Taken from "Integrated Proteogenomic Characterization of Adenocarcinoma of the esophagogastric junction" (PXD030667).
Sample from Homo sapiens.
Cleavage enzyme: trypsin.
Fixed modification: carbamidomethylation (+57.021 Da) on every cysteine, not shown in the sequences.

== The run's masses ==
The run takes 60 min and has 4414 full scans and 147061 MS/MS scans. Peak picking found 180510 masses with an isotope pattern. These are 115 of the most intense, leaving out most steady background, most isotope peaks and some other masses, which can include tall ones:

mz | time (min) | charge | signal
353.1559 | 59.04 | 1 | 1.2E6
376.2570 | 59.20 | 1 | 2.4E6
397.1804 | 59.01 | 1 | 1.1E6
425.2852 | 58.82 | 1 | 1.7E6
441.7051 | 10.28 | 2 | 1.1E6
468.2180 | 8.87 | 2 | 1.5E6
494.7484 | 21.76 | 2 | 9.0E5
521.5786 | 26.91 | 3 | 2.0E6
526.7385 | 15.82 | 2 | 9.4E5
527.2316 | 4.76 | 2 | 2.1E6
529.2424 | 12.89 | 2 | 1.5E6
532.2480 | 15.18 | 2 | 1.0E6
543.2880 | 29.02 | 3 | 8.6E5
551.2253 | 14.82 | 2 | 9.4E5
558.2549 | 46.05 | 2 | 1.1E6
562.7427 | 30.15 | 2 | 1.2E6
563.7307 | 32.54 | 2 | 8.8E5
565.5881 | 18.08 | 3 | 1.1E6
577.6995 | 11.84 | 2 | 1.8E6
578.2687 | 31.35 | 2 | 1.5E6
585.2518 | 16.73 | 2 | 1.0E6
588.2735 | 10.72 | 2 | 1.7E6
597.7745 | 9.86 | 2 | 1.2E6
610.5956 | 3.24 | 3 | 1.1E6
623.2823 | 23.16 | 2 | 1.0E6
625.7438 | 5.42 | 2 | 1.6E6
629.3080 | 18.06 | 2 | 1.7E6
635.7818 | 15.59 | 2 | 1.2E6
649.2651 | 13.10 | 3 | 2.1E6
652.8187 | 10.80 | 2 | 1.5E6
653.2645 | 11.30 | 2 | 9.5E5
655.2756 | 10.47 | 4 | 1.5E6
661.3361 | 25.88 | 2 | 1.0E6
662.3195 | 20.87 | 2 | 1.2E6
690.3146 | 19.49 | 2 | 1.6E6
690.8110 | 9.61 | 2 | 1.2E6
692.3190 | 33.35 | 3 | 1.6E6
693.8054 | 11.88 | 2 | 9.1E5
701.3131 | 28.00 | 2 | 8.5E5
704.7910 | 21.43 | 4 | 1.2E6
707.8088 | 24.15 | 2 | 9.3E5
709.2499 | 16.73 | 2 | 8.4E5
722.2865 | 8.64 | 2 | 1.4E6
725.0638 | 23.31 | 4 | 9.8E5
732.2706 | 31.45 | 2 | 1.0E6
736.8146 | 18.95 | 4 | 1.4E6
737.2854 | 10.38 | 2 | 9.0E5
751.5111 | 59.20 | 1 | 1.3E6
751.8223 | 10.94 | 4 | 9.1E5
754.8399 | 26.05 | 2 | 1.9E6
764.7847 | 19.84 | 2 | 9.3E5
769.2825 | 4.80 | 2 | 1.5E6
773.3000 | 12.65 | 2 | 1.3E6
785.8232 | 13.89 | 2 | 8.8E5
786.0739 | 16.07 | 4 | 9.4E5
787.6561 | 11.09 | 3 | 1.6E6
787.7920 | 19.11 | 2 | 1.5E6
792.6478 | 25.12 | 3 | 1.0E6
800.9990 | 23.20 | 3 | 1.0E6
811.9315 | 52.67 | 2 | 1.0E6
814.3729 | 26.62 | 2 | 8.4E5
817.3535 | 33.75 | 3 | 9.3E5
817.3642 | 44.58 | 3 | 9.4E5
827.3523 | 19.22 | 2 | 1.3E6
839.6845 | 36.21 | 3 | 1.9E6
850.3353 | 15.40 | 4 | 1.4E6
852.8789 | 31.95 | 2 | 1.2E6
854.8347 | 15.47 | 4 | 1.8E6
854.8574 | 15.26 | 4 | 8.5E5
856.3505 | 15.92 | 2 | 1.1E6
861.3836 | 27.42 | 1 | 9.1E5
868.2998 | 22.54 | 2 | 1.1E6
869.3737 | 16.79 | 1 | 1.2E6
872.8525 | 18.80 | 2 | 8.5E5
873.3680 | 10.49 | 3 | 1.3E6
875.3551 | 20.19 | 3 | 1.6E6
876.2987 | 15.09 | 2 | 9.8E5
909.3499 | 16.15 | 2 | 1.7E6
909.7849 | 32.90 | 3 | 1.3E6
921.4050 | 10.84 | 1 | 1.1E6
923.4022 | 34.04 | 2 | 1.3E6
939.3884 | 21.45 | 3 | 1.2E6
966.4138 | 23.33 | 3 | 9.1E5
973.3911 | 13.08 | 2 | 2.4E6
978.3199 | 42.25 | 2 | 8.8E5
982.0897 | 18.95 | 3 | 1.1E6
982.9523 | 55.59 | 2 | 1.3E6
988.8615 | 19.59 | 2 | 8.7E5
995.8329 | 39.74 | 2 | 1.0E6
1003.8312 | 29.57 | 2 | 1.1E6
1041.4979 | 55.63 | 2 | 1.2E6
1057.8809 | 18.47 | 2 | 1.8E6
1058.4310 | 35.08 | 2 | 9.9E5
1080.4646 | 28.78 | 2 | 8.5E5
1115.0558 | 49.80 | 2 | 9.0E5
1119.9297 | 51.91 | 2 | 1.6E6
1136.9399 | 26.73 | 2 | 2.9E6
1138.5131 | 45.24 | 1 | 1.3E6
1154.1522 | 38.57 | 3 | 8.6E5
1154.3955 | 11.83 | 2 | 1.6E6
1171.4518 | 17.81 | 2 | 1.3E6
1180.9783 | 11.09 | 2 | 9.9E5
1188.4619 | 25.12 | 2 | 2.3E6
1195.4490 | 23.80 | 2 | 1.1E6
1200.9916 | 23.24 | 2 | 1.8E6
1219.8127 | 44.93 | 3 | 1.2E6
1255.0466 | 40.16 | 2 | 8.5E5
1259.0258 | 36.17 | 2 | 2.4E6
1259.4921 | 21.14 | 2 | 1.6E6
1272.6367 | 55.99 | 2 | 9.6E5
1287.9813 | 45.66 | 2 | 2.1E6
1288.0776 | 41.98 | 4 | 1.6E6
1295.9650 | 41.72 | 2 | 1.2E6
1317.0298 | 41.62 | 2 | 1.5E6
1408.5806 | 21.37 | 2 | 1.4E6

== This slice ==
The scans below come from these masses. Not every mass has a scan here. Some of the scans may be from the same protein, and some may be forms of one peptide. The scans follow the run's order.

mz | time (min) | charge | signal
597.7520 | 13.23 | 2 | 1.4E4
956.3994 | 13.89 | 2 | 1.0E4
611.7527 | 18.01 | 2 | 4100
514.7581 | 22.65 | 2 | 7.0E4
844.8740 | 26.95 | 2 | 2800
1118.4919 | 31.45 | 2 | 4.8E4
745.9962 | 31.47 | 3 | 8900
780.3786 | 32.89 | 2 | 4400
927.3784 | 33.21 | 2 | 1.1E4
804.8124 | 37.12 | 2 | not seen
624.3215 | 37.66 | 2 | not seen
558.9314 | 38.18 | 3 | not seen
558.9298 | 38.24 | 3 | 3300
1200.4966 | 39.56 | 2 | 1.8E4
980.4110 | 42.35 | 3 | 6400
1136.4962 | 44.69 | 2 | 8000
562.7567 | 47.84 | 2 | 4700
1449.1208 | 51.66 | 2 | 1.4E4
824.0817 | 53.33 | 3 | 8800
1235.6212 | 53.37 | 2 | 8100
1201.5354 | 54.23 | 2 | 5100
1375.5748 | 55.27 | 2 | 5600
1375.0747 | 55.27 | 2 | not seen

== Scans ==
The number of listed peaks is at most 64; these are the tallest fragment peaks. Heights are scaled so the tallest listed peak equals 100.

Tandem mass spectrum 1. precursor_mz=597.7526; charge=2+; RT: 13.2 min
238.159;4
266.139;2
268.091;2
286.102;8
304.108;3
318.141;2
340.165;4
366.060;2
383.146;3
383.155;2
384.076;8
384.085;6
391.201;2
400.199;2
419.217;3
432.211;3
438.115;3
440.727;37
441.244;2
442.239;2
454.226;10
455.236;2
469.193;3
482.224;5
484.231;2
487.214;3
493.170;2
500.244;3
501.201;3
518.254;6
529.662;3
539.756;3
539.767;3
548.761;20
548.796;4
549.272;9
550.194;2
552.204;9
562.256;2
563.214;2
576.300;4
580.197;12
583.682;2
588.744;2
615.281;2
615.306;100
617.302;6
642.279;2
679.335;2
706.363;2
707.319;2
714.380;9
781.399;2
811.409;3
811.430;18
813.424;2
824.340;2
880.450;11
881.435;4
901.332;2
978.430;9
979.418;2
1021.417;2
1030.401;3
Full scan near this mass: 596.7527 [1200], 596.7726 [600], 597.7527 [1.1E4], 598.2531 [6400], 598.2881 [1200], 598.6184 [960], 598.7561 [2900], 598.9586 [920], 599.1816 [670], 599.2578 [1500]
Proposed peptide: SES[Phospho]PVPQNEK, confident
Ion assignments: {"286.102": "b3-H3PO4+", "383.155": "b4-H3PO4+", "384.076": "b3+", "440.727": "y8-H3PO4++", "482.224": "b5-H3PO4+", "493.170": "internal-ES[Phospho]PV", "500.244": "y4-H2O+", "518.254": "y4+", "548.761": "precursor-H3PO4++", "552.204": "a5+", "580.197": "b5+", "588.744": "precursor-H2O++", "615.306": "y5+", "714.380": "y6+", "811.430": "y7+", "880.450": "y8-H3PO4+", "901.332": "b8-H2O+", "978.430": "y8+", "1030.401": "b9-H2O+"}

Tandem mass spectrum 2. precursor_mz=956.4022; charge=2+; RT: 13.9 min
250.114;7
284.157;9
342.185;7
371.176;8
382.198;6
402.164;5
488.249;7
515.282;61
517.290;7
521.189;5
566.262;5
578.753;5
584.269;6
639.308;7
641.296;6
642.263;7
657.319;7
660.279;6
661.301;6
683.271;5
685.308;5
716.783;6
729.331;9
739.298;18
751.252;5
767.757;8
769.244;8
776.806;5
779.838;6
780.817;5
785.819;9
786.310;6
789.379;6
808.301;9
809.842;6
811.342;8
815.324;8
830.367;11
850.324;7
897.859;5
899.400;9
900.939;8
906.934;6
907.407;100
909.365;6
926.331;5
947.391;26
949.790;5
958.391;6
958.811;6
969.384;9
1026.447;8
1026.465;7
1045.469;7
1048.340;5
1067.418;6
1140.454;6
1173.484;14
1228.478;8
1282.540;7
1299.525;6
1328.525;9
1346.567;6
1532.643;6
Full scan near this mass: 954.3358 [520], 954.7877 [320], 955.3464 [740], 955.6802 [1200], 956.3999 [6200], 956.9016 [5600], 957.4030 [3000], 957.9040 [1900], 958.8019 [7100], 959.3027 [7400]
Proposed peptide: PVSGQDTSGNTEGS[Phospho]PAAEK, likely
Ion assignments: {"284.157": "b3+", "515.282": "y5+", "566.262": "b6-H2O+", "584.269": "b6+", "657.319": "a7+", "685.308": "b7+", "739.298": "y7+", "786.310": "y15++", "811.342": "b9-H2O+", "850.324": "y8-H2O+", "907.407": "precursor-H3PO4++", "947.391": "precursor-H2O++", "969.384": "y9+", "1026.447": "b11-H2O+", "1140.454": "y11+", "1173.484": "b12+", "1299.525": "b14-H3PO4+", "1328.525": "y13+"}

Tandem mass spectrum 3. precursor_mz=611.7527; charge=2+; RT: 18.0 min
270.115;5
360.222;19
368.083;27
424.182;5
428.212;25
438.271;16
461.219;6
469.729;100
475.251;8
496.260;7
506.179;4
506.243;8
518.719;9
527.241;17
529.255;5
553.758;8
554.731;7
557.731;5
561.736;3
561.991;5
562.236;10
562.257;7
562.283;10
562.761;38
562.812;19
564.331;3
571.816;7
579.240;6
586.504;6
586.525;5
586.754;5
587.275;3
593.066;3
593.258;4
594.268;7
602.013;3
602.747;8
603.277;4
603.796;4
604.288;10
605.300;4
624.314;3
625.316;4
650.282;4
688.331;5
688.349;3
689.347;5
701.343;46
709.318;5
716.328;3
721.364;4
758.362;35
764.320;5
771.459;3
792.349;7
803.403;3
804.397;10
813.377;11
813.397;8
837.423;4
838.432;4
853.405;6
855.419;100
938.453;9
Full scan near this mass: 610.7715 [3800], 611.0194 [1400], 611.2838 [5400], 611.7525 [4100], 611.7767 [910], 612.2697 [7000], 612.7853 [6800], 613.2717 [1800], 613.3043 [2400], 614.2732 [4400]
Proposed peptide: ADT[Phospho]PGPEDGGVK, confident
Ion assignments: {"360.222": "y4+", "368.083": "b3+", "424.182": "b5-H3PO4+", "428.212": "y9++", "469.729": "y10-H3PO4++", "475.251": "y5+", "518.719": "y10++", "527.241": "y11-H3PO4++", "562.761": "precursor-H3PO4++", "602.747": "precursor-H2O++", "604.288": "y6+", "650.282": "b7-H3PO4+", "701.343": "y7+", "758.362": "y8+", "855.419": "y9+", "938.453": "y10-H3PO4+"}

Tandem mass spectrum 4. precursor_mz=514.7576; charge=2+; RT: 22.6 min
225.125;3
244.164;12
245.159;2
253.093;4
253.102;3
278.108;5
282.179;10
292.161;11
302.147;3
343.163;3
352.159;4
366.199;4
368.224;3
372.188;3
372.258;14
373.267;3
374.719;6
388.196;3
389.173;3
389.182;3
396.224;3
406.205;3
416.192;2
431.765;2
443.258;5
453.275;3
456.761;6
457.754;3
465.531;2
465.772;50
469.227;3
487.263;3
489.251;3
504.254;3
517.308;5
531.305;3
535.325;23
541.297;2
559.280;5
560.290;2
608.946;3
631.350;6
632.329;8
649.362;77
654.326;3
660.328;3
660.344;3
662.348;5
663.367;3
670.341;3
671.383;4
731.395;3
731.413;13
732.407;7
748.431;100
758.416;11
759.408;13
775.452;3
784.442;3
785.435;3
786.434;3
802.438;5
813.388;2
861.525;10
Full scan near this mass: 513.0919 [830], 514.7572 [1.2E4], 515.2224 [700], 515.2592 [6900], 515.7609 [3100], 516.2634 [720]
Proposed peptide: S[Phospho]IVNYKPK, confident
Ion assignments: {"244.164": "y2+", "253.093": "a2+", "282.179": "b3-H3PO4+", "292.161": "internal-YK", "352.159": "a3+", "372.258": "y3+", "374.719": "y6++", "396.224": "b4-H3PO4+", "406.205": "internal-NYK", "465.772": "precursor-H3PO4++", "517.308": "y4-H2O+", "535.325": "y4+", "559.280": "b5-H3PO4+", "649.362": "y5+", "748.431": "y6+"}

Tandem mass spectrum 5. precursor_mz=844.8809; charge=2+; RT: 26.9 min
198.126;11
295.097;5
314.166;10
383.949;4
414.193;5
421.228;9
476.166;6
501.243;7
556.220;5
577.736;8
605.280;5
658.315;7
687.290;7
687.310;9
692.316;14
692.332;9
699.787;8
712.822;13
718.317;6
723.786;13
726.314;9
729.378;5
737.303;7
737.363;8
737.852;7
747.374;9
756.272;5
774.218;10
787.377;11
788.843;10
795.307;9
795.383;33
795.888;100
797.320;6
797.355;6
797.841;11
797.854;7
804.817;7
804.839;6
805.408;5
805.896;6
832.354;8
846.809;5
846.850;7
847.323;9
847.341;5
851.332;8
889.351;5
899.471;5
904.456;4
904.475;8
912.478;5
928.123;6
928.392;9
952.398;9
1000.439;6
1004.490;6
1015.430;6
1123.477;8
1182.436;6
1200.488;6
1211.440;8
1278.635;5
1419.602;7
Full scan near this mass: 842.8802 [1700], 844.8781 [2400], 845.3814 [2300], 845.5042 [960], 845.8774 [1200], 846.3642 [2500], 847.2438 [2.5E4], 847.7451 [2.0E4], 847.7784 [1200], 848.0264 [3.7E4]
Proposed peptide: S[Phospho]KDTCIVISGESGAGK, probable
Ion assignments: {"198.126": "b2-H3PO4+", "414.193": "b4-H3PO4+", "605.280": "y7+", "687.310": "b6-H3PO4+", "692.316": "y8+", "795.888": "precursor-H3PO4++", "805.408": "y9+", "899.471": "b8-H3PO4+", "904.475": "y10+", "1123.477": "b10-H2O+", "1278.635": "y13+"}

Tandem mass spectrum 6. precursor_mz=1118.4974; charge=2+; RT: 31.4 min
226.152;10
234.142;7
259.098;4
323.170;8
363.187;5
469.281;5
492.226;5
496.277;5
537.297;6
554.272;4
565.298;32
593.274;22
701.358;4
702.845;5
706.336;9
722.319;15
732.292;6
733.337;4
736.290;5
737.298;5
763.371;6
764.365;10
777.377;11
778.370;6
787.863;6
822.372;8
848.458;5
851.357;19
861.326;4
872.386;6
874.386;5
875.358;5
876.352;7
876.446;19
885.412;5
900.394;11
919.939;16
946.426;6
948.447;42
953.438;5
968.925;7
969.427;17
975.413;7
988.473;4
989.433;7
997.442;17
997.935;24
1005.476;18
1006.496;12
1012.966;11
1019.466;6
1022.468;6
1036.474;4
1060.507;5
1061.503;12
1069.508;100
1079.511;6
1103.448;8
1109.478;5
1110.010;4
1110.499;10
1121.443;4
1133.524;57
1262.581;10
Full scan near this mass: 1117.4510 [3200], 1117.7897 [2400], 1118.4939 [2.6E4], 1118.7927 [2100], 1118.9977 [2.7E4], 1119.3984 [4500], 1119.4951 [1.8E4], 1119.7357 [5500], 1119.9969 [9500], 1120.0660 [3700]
Proposed peptide: LEGPVS[Phospho]PDVEPGKEETEESK, confident
Ion assignments: {"234.142": "y2+", "363.187": "y3+", "492.226": "y4+", "496.277": "b5+", "565.298": "b6-H3PO4+", "593.274": "y5+", "722.319": "y6+", "777.377": "b8-H3PO4+", "778.370": "y14-H2O++", "822.372": "b15++", "851.357": "y7+", "875.358": "b8+", "876.446": "b9-H3PO4+", "919.939": "y17-H3PO4++", "948.447": "y18-H3PO4++", "968.925": "y17++", "997.442": "y18++", "997.935": "y18++ iso1", "1005.476": "b10-H3PO4+", "1012.966": "y19-H3PO4++", "1019.466": "y9-NH3+", "1036.474": "y9+", "1069.508": "precursor-H3PO4++", "1103.448": "b10+", "1109.478": "precursor-H2O++", "1133.524": "y10+", "1262.581": "y11+"}

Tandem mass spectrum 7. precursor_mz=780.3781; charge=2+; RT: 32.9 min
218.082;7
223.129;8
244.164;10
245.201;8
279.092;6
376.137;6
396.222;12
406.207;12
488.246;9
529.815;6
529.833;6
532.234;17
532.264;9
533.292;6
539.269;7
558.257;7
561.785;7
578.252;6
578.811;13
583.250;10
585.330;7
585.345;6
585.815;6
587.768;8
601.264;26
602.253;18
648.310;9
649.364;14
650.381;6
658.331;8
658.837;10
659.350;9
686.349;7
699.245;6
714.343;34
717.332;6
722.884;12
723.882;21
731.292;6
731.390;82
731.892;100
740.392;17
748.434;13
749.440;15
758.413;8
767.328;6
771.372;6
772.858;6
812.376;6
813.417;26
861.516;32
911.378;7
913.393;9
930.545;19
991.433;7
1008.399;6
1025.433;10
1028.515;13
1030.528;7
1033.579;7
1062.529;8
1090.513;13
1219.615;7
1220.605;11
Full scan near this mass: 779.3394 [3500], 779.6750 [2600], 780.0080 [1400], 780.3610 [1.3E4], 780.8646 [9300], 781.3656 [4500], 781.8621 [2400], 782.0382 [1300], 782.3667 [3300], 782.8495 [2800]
Compared with scan 4, this peptide measures about 531.24 Da heavier. The peaks in common include scan 4's y2+, y5+ and y6+.
Proposed peptide: [Gln->pyro-Glu]-QYEKS[Phospho]IVNYKPK, confident
Ion assignments: {"244.164": "y2+", "406.207": "internal-NYK", "529.815": "y9-H3PO4++", "532.234": "b4+", "578.811": "y9++", "601.264": "b5-H3PO4+", "649.364": "y5+", "658.331": "b11-H3PO4++", "658.837": "b11-H3PO4++ iso1", "699.245": "b5+", "714.343": "b6-H3PO4+", "731.390": "precursor-H3PO4++", "731.892": "precursor-H3PO4++ iso1", "748.434": "y6+", "771.372": "precursor-H2O++", "813.417": "b7-H3PO4+", "861.516": "y7+", "911.378": "b7+", "930.545": "y8-H3PO4+", "1008.399": "b8-NH3+", "1025.433": "b8+", "1028.515": "y8+", "1090.513": "b9-H3PO4+"}

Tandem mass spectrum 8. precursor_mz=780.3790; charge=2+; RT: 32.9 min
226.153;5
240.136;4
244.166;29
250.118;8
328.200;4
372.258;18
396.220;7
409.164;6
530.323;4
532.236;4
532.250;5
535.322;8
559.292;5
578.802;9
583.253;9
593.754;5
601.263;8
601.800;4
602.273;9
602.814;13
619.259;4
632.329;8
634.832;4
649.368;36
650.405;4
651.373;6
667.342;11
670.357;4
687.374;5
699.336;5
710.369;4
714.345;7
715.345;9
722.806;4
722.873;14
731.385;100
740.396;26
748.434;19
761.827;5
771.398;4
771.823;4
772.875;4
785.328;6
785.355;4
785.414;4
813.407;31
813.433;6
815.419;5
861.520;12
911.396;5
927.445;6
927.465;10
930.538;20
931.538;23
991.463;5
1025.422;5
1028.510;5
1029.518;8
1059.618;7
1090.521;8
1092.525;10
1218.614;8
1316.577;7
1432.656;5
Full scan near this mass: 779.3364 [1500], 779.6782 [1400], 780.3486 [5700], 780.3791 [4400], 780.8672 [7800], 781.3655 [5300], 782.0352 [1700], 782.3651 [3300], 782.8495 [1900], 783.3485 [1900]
Same precursor as scan 7 and at about the same time. Recurring here: scan 7's b7+, b8+, y2+, y5+, y6+, y7+, y8+ and y9++.
Proposed peptide: [Gln->pyro-Glu]-QYEKS[Phospho]IVNYKPK, confident
Ion assignments: {"226.153": "y2-H2O+", "244.166": "y2+", "372.258": "y3+", "532.236": "b4+", "535.322": "y4+", "578.802": "y9++", "601.263": "b5-H3PO4+", "632.329": "y5-NH3+", "649.368": "y5+", "714.345": "b6-H3PO4+", "731.385": "precursor-H3PO4++", "748.434": "y6+", "813.407": "b7-H3PO4+", "861.520": "y7+", "911.396": "b7+", "927.465": "b8-H3PO4+", "930.538": "y8-H3PO4+", "931.538": "y8-H3PO4+ iso1", "1025.422": "b8+", "1028.510": "y8+", "1090.521": "b9-H3PO4+", "1218.614": "b10-H3PO4+", "1316.577": "b10+"}

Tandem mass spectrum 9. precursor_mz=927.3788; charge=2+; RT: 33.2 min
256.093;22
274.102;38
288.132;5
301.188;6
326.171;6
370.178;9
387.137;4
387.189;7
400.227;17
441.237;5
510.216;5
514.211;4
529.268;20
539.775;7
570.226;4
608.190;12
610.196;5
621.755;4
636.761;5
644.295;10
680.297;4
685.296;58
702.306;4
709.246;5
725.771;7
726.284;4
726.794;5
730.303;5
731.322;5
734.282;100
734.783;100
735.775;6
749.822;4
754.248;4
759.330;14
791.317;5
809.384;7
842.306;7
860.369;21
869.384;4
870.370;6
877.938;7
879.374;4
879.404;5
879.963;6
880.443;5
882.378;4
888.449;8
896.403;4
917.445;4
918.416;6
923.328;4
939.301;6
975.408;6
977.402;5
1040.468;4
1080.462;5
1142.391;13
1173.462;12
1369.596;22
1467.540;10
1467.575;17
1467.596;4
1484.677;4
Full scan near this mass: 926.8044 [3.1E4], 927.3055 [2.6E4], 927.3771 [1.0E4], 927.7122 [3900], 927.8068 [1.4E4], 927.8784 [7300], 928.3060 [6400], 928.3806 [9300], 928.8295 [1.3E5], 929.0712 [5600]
Proposed peptide: DSAIPVES[Phospho]DTDDEGAPR, confident
Ion assignments: {"256.093": "b3-H2O+", "274.102": "b3+", "326.171": "internal-PVE", "387.189": "b4+", "400.227": "y4+", "529.268": "y5+", "608.190": "internal-PVES[Phospho]D", "636.761": "y12-H3PO4++", "644.295": "y6+", "685.296": "y13-H3PO4++", "725.771": "y13-NH3++", "734.282": "y13++", "734.783": "y13++ iso1", "759.330": "y7+", "860.369": "y8+", "896.403": "b9-H3PO4+", "975.408": "y9+", "1142.391": "y10+", "1173.462": "y11-H3PO4+", "1369.596": "y13-H3PO4+", "1467.575": "y13+"}

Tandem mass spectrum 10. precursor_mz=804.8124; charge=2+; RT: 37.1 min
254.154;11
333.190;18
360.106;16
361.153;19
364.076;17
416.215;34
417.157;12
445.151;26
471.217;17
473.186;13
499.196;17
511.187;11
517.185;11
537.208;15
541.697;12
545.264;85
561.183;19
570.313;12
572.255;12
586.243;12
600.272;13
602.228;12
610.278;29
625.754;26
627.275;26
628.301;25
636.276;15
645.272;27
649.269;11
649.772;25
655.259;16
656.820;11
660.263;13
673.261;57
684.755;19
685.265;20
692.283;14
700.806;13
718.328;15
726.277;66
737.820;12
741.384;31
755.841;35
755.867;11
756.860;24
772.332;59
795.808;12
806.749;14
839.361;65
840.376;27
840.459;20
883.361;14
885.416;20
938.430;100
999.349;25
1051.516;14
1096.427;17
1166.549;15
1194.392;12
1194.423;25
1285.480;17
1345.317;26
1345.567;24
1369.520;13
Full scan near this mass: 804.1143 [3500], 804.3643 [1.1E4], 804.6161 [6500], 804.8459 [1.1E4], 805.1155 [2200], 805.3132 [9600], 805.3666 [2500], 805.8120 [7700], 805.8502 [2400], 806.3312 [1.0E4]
Proposed peptide: AGMTSS[Phospho]PDATTGQTFG, possible; AGMTS[Phospho]SPDATTGQTFG, unlikely
Ion assignments under the best match: {"361.153": "b4+", "610.278": "y6+", "755.841": "precursor-H3PO4++", "795.808": "precursor-H2O++", "999.349": "b10+", "1285.480": "b13+", "1369.520": "b14-NH3+"}

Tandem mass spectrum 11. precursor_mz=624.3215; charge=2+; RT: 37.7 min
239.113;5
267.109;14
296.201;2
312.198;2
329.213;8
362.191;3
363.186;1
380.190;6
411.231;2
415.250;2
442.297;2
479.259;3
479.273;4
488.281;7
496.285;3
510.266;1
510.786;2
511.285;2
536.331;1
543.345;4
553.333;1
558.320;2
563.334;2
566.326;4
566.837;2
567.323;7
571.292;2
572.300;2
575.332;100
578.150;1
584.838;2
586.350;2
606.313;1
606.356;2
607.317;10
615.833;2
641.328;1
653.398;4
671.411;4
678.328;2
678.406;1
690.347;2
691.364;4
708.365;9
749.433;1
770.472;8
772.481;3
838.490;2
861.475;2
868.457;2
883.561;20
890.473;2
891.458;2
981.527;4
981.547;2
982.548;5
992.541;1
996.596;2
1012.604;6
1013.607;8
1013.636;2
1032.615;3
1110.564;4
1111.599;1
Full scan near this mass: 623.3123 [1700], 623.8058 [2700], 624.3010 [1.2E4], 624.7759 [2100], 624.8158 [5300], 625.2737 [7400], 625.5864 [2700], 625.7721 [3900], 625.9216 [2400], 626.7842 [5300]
Proposed peptide: HEIVQTLS[Phospho]LK, confident
Ion assignments: {"239.113": "a2+", "267.109": "b2+", "329.213": "y3-H3PO4+", "380.190": "b3+", "411.231": "b7++", "442.297": "y4-H3PO4+", "479.259": "b4+", "543.345": "y5-H3PO4+", "575.332": "precursor-H3PO4++", "607.317": "b5+", "641.328": "y5+", "671.411": "y6-H3PO4+", "690.347": "b6-H2O+", "708.365": "b6+", "770.472": "y7-H3PO4+", "868.457": "y7+", "883.561": "y8-H3PO4+", "890.473": "b8-H3PO4+", "981.547": "y8+", "1012.604": "y9-H3PO4+", "1013.607": "y9-H3PO4+ iso1", "1110.564": "y9+"}

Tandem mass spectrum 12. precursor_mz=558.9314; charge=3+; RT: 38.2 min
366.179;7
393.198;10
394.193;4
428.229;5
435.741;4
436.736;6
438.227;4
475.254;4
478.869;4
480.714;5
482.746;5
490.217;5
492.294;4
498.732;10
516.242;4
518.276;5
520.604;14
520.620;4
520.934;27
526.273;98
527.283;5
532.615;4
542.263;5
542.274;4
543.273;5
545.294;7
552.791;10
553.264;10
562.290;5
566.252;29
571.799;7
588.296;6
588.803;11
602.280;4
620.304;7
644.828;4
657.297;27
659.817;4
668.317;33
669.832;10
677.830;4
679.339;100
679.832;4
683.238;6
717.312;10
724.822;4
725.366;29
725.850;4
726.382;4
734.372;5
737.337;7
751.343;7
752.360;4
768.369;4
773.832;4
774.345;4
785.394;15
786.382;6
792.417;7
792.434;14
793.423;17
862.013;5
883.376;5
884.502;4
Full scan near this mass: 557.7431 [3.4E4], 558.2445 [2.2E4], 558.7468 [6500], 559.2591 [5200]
Proposed peptide: KLCAS[Phospho]DKILEFDR, confident
Ion assignments: {"393.198": "b7-H3PO4++", "490.217": "b8-NH3++", "498.732": "b8++", "518.276": "y8++", "526.273": "precursor-H3PO4+++", "542.274": "b5-H3PO4+", "552.791": "y9-H3PO4++", "553.264": "precursor-NH3+++", "566.252": "y4+", "588.296": "y10-H3PO4++", "657.297": "b6-H3PO4+", "668.317": "y11-H3PO4++", "679.339": "y5+", "717.312": "y11++", "785.394": "b7-H3PO4+", "792.417": "y6+", "883.376": "b7+"}

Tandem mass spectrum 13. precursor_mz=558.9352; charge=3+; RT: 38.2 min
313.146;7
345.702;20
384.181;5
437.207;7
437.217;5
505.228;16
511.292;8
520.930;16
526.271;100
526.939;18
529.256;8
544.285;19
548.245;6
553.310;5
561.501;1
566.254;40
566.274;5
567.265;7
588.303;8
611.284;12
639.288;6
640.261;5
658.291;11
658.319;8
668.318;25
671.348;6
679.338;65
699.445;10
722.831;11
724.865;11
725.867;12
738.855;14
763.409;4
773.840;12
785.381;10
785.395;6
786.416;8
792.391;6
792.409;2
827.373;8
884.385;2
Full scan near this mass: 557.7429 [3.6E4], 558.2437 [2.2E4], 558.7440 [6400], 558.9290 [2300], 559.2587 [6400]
The same precursor as scan 12 and at about the same time. Shared peaks include that scan's y4+, y5+ and y6+.
Proposed peptide: KLCAS[Phospho]DKILEFDR, confident
Ion assignments: {"437.217": "y3+", "505.228": "internal-LEFD", "526.271": "precursor-H3PO4+++", "548.245": "y4-H2O+", "566.254": "y4+", "588.303": "y10-H3PO4++", "611.284": "b10-NH3++", "640.261": "b5+", "668.318": "y11-H3PO4++", "679.338": "y5+", "724.865": "y12-H3PO4++", "773.840": "y12++", "785.395": "b7-H3PO4+", "792.409": "y6+"}

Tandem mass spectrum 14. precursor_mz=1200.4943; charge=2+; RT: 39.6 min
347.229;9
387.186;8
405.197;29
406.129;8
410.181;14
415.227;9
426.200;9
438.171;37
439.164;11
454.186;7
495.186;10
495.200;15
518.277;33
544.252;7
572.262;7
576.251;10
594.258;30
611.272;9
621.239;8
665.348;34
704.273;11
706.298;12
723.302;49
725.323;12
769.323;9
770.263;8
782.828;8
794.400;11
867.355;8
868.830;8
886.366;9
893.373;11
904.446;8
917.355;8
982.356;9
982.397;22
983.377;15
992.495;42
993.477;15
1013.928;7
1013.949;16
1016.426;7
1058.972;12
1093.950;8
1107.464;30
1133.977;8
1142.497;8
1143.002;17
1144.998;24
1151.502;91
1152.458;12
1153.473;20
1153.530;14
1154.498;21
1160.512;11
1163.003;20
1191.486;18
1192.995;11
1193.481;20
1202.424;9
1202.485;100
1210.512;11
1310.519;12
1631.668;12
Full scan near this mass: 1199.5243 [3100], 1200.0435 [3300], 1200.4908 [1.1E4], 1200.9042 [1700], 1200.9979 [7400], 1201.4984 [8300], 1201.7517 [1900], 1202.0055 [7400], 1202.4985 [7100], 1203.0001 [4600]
Proposed peptide: unknown

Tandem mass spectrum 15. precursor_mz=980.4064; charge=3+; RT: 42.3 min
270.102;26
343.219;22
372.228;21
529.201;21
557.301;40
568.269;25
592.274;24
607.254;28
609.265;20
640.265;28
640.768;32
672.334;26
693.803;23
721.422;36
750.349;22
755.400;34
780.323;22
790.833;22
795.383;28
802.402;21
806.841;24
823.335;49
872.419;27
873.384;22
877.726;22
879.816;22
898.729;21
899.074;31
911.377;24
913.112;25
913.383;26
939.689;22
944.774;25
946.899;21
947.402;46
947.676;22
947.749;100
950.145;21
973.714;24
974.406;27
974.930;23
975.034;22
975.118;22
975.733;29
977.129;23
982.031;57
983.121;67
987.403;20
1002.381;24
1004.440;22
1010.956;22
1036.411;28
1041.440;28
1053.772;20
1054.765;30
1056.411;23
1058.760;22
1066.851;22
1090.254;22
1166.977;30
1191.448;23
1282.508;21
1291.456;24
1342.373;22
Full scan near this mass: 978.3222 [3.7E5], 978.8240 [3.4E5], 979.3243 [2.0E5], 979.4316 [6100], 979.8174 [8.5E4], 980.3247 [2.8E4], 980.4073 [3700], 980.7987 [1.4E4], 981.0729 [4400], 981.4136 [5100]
Proposed peptide: YGISGEKDVS[Phospho]PDLSCADEISECYHK, possible; YGISGEKDVSPDLS[Phospho]CADEISECYHK, unlikely
Ion assignments under the best match: {"607.254": "b11++", "672.334": "b13-H3PO4++", "823.335": "y6+", "946.899": "y16-H3PO4++", "947.402": "y16-H3PO4++ iso1", "947.749": "precursor-H3PO4+++", "974.406": "precursor-H2O+++", "1002.381": "b18++", "1036.411": "y17-H2O++", "1166.977": "b21++"}

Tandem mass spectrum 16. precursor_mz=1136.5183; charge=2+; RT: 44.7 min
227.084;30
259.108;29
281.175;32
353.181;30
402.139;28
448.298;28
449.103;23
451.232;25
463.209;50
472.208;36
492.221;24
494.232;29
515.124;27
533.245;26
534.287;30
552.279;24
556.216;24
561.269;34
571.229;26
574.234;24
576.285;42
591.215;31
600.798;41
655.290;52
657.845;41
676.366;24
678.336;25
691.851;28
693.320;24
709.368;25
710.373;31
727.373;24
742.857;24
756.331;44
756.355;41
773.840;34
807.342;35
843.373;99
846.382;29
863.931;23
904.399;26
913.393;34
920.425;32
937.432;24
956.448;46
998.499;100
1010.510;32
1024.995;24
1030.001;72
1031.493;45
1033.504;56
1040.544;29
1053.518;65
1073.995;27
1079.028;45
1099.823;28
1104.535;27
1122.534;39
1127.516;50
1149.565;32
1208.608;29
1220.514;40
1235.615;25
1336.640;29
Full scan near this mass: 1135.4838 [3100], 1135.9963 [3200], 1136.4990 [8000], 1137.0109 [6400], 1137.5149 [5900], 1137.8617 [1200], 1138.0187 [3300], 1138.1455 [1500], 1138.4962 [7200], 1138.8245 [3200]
Proposed peptide: QPLEQNQTIS[Phospho]PLSTYEESK, confident
Ion assignments: {"492.221": "y4+", "655.290": "y5+", "693.320": "b6-NH3+", "756.331": "y6+", "843.373": "y7+", "956.448": "y8+", "1053.518": "y9+", "1122.534": "y10-H3PO4+", "1127.516": "precursor-H2O++", "1220.514": "y10+", "1235.615": "y11-H3PO4+", "1336.640": "y12-H3PO4+"}

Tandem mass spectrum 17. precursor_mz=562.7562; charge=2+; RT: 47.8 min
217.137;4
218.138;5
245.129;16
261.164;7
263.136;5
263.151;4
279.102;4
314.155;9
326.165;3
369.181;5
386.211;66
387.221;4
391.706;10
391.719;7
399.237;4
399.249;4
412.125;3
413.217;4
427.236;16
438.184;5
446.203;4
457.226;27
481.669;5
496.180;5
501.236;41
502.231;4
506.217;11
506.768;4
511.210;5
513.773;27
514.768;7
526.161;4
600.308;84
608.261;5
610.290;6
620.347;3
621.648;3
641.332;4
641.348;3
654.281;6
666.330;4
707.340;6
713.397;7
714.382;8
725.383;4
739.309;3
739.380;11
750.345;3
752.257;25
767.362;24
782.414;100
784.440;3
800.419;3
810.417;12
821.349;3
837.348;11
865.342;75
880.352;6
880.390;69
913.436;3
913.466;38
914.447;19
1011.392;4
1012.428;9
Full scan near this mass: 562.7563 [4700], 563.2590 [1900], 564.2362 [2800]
Proposed peptide: IMS[Phospho]IVDPNR, confident
Ion assignments: {"217.137": "a2+", "245.129": "b2+", "314.155": "b3-H3PO4+", "369.181": "y3-NH3+", "386.211": "y3+", "391.706": "y7-H3PO4++", "412.125": "b3+", "427.236": "b4-H3PO4+", "457.226": "y8-H3PO4++", "501.236": "y4+", "506.217": "y8++", "513.773": "precursor-H3PO4++", "600.308": "y5+", "641.332": "b6-H3PO4+", "713.397": "y6+", "739.309": "b6+", "782.414": "y7-H3PO4+", "880.390": "y7+", "913.466": "y8-H3PO4+"}

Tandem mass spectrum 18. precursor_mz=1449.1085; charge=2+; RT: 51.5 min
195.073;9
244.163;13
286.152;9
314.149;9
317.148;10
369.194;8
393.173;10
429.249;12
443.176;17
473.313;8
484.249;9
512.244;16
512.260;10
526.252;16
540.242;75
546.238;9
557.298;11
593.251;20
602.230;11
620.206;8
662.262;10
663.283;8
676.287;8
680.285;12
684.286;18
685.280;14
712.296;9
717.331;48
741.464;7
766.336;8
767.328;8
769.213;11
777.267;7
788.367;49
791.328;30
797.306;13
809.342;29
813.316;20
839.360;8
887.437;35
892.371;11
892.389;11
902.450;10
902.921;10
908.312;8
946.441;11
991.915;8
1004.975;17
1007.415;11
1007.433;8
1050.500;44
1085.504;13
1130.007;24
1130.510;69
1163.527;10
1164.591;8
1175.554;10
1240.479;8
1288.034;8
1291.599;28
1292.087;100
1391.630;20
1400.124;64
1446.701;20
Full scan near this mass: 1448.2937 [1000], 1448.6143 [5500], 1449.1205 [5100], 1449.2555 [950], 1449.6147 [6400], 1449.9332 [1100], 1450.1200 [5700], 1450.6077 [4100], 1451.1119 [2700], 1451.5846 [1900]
Proposed peptide: FS[Phospho]PPEPGDTPTDEPDALYVACQGQPK via the M+1 peak, probable
Ion assignments: {"244.163": "y2+", "314.149": "b3-H3PO4+", "429.249": "y4+", "443.176": "internal-PTDE", "540.242": "b5-H3PO4+", "557.298": "y5+", "593.251": "internal-PPEPGD", "620.206": "b5-H2O+", "717.331": "y6+", "788.367": "y7+", "809.342": "b8-H3PO4+", "887.437": "y8+", "1007.433": "b10-H3PO4+", "1050.500": "y9+", "1130.007": "y21++", "1130.510": "y21++ iso1", "1291.599": "y24++", "1446.701": "y13+"}

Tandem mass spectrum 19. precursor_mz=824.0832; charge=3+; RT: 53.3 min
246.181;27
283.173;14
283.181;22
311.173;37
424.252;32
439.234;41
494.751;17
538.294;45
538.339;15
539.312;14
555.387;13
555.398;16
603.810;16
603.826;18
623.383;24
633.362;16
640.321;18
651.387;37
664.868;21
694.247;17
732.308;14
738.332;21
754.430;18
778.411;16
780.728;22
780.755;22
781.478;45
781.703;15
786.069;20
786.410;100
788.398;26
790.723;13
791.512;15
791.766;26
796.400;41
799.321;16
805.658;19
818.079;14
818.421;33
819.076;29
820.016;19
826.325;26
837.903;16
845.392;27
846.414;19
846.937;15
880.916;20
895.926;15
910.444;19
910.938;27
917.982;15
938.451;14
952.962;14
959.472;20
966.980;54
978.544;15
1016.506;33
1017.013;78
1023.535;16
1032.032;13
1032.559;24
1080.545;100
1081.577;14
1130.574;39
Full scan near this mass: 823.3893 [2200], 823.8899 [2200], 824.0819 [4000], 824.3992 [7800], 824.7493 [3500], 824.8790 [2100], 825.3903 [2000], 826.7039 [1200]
Proposed peptide: GGPVQVLEDEELKS[Phospho]QPEPLVVK, probable
Ion assignments: {"246.181": "y2+", "311.173": "b4+", "424.252": "internal-PVQV", "439.234": "b5+", "538.294": "b6+", "555.387": "y5+", "633.362": "b7-H2O+", "651.387": "b7+", "781.478": "y7+", "786.069": "y20+++", "788.398": "y13++", "796.400": "b15-H3PO4++", "818.079": "precursor-H2O+++", "818.421": "precursor-NH3+++", "845.392": "b15++", "910.444": "y15++", "910.938": "y15++ iso1", "917.982": "y16-H3PO4++", "966.980": "y16++", "978.544": "y9-H3PO4+", "1016.506": "y17++", "1017.013": "y17++ iso1", "1080.545": "y18++"}

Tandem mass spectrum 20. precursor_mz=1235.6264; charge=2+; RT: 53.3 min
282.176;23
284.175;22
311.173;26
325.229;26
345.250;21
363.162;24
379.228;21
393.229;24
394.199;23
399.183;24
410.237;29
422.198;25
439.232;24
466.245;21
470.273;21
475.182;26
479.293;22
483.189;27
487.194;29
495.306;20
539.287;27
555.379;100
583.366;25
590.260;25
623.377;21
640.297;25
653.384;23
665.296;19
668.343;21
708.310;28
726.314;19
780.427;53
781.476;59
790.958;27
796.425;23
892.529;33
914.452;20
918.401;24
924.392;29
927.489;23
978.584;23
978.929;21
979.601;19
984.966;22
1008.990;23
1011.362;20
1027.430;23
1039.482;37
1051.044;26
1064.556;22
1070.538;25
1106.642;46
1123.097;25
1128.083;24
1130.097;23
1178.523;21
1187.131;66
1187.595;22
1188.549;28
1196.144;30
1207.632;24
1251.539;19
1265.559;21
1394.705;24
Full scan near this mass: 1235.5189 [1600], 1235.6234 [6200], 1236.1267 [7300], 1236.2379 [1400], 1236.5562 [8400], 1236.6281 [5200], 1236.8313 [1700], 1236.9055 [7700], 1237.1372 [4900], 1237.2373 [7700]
Same neutral mass as scan 19, in a different charge state and at about the same time. Recurring here: that scan's b4+, b5+, y5+ and y7+.
Proposed peptide: GGPVQVLEDEELKS[Phospho]QPEPLVVK, probable
Ion assignments: {"311.173": "b4+", "345.250": "y3+", "422.198": "b5-NH3+", "439.232": "b5+", "555.379": "y5+", "780.427": "b8+", "781.476": "y7+", "892.529": "y8-NH3+", "1106.642": "y10-H3PO4+", "1130.097": "y19++", "1187.595": "y10-NH3+", "1394.705": "b13+"}

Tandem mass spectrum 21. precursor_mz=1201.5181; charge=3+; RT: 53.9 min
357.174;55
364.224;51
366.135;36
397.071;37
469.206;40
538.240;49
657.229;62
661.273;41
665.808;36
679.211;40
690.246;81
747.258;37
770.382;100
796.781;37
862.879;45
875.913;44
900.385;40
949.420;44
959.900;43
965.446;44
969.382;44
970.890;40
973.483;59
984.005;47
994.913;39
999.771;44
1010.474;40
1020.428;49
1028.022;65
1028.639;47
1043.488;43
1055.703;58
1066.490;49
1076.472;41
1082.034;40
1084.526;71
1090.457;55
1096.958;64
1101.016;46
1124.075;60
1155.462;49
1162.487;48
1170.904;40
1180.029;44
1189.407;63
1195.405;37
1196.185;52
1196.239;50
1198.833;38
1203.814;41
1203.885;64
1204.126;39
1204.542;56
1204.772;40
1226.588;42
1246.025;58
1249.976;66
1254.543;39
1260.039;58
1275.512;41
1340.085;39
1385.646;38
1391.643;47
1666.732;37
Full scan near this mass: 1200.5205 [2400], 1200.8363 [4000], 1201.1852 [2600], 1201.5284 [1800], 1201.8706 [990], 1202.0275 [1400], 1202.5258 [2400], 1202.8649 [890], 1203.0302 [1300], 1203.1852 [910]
Proposed peptide: none found

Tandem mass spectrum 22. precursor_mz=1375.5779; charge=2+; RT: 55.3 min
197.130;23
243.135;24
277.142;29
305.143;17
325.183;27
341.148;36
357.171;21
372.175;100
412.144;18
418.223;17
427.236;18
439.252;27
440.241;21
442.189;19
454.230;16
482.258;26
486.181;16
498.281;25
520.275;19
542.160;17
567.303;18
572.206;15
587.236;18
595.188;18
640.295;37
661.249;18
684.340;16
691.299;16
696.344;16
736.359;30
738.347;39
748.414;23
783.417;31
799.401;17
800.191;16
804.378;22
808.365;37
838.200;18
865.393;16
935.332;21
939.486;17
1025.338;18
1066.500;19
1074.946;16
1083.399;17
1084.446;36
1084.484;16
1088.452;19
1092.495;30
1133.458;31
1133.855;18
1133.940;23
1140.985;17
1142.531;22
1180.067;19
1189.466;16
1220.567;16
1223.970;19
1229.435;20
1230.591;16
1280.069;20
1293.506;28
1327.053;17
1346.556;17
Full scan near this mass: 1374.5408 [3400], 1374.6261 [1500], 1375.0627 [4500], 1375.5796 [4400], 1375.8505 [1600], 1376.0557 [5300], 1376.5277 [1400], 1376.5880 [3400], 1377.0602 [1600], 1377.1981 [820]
Proposed peptide: ELELPEN[Deamidated]IADSSCTGS[Phospho]TEESEMLK, possible; ELELPENIADSSCTGS[Phospho]TEESEMLK via the M+1 peak, unlikely
Ion assignments under the best match: {"243.135": "b2+", "372.175": "b3+", "520.275": "y4+", "736.359": "y6+", "808.365": "b7-H2O+", "865.393": "y7+", "1084.446": "y20-H3PO4++", "1092.495": "y10-H3PO4+", "1133.458": "y9+", "1140.985": "y21-H3PO4++"}

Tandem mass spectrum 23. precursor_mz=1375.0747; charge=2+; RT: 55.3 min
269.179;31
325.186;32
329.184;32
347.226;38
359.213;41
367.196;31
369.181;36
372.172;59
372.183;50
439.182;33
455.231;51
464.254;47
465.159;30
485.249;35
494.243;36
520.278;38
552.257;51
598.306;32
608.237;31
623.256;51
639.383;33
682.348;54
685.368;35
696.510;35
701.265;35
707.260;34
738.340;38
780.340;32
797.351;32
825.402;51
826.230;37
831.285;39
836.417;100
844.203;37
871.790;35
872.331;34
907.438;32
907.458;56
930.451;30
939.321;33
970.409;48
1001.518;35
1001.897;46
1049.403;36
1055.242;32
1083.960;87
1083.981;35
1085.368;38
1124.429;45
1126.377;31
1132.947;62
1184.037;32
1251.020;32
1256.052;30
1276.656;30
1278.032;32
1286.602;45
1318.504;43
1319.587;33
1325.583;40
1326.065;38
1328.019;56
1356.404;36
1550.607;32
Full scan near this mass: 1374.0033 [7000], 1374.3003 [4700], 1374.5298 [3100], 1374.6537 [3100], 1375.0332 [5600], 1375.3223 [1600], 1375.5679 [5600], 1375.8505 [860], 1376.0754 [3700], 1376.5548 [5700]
Proposed peptide: ELELPENIADSSCTGSTEES[Phospho]EMLK, possible
Ion assignments: {"372.172": "b3+", "520.278": "y4+", "825.402": "b7+", "1083.960": "y20-H3PO4++", "1124.429": "y20-NH3++", "1132.947": "y20++", "1326.065": "precursor-H3PO4++"}

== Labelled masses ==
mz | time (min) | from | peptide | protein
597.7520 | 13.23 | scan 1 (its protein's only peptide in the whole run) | SES[Phospho]PVPQNEK | BAZ2B (rests on one peptide)
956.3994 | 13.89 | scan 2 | PVSGQDTSGNTEGS[Phospho]PAAEK (uncertain) | CLCC1, if the peptide is right
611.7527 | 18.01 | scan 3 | ADT[Phospho]PGPEDGGVK | KMT2D
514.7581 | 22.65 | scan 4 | S[Phospho]IVNYKPK | ACTN1
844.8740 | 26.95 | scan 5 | S[Phospho]KDTCIVISGESGAGK | MYO1D
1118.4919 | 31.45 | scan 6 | LEGPVS[Phospho]PDVEPGKEETEESK | KMT2D
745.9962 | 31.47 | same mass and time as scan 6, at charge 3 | LEGPVS[Phospho]PDVEPGKEETEESK | KMT2D
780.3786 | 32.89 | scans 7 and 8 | [Gln->pyro-Glu]-QYEKS[Phospho]IVNYKPK | ACTN1
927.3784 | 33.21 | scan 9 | DSAIPVES[Phospho]DTDDEGAPR | NMD3
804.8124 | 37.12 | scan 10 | AGMTSS[Phospho]PDATTGQTFG (only a guess) | ZNF148, if the peptide is right
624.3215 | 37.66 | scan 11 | HEIVQTLS[Phospho]LK | SELENBP1
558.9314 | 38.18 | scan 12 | KLCAS[Phospho]DKILEFDR | MYO1D
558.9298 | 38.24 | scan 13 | KLCAS[Phospho]DKILEFDR | MYO1D
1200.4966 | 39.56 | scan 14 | not assigned | -
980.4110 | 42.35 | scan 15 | YGISGEKDVS[Phospho]PDLSCADEISECYHK (uncertain) | CLCC1, if the peptide is right
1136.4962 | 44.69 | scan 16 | QPLEQNQTIS[Phospho]PLSTYEESK | ZNF148
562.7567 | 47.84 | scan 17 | IMS[Phospho]IVDPNR | ACTN1
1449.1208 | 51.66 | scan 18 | FS[Phospho]PPEPGDTPTDEPDALYVACQGQPK via the M+1 peak | KMT2D
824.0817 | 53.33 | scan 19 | GGPVQVLEDEELKS[Phospho]QPEPLVVK | SELENBP1
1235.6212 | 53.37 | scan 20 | GGPVQVLEDEELKS[Phospho]QPEPLVVK | SELENBP1
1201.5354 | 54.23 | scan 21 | not assigned | -
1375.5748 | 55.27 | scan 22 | ELELPEN[Deamidated]IADSSCTGS[Phospho]TEESEMLK (only a guess) | MAP3K8, if the peptide is right
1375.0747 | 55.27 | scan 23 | ELELPENIADSSCTGSTEES[Phospho]EMLK (uncertain) | MAP3K8, if the peptide is right

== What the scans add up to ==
- Scans 3, 6 and 18: 3 peptides of Histone-lysine N-methyltransferase 2D (KMT2D, O14686). These scans cover residues 372-397, 1666-1685 and 1841-1852 of its 5537 residues.
- Scans 4, 7, 8 and 17: 3 peptides of Alpha-actinin-1 (ACTN1, P12814). These scans cover residues 673-684 and 795-803 of its 892 residues.
- Scans 5, 12 and 13: 2 peptides of Unconventional myosin-Id (MYO1D, O94832). These scans cover residues 93-108 and 489-501 of its 1006 residues.
- Scans 11, 19 and 20: 2 peptides of Methanethiol oxidase (SELENBP1, Q13228). These scans cover residues 236-245 and 358-379 of its 472 residues.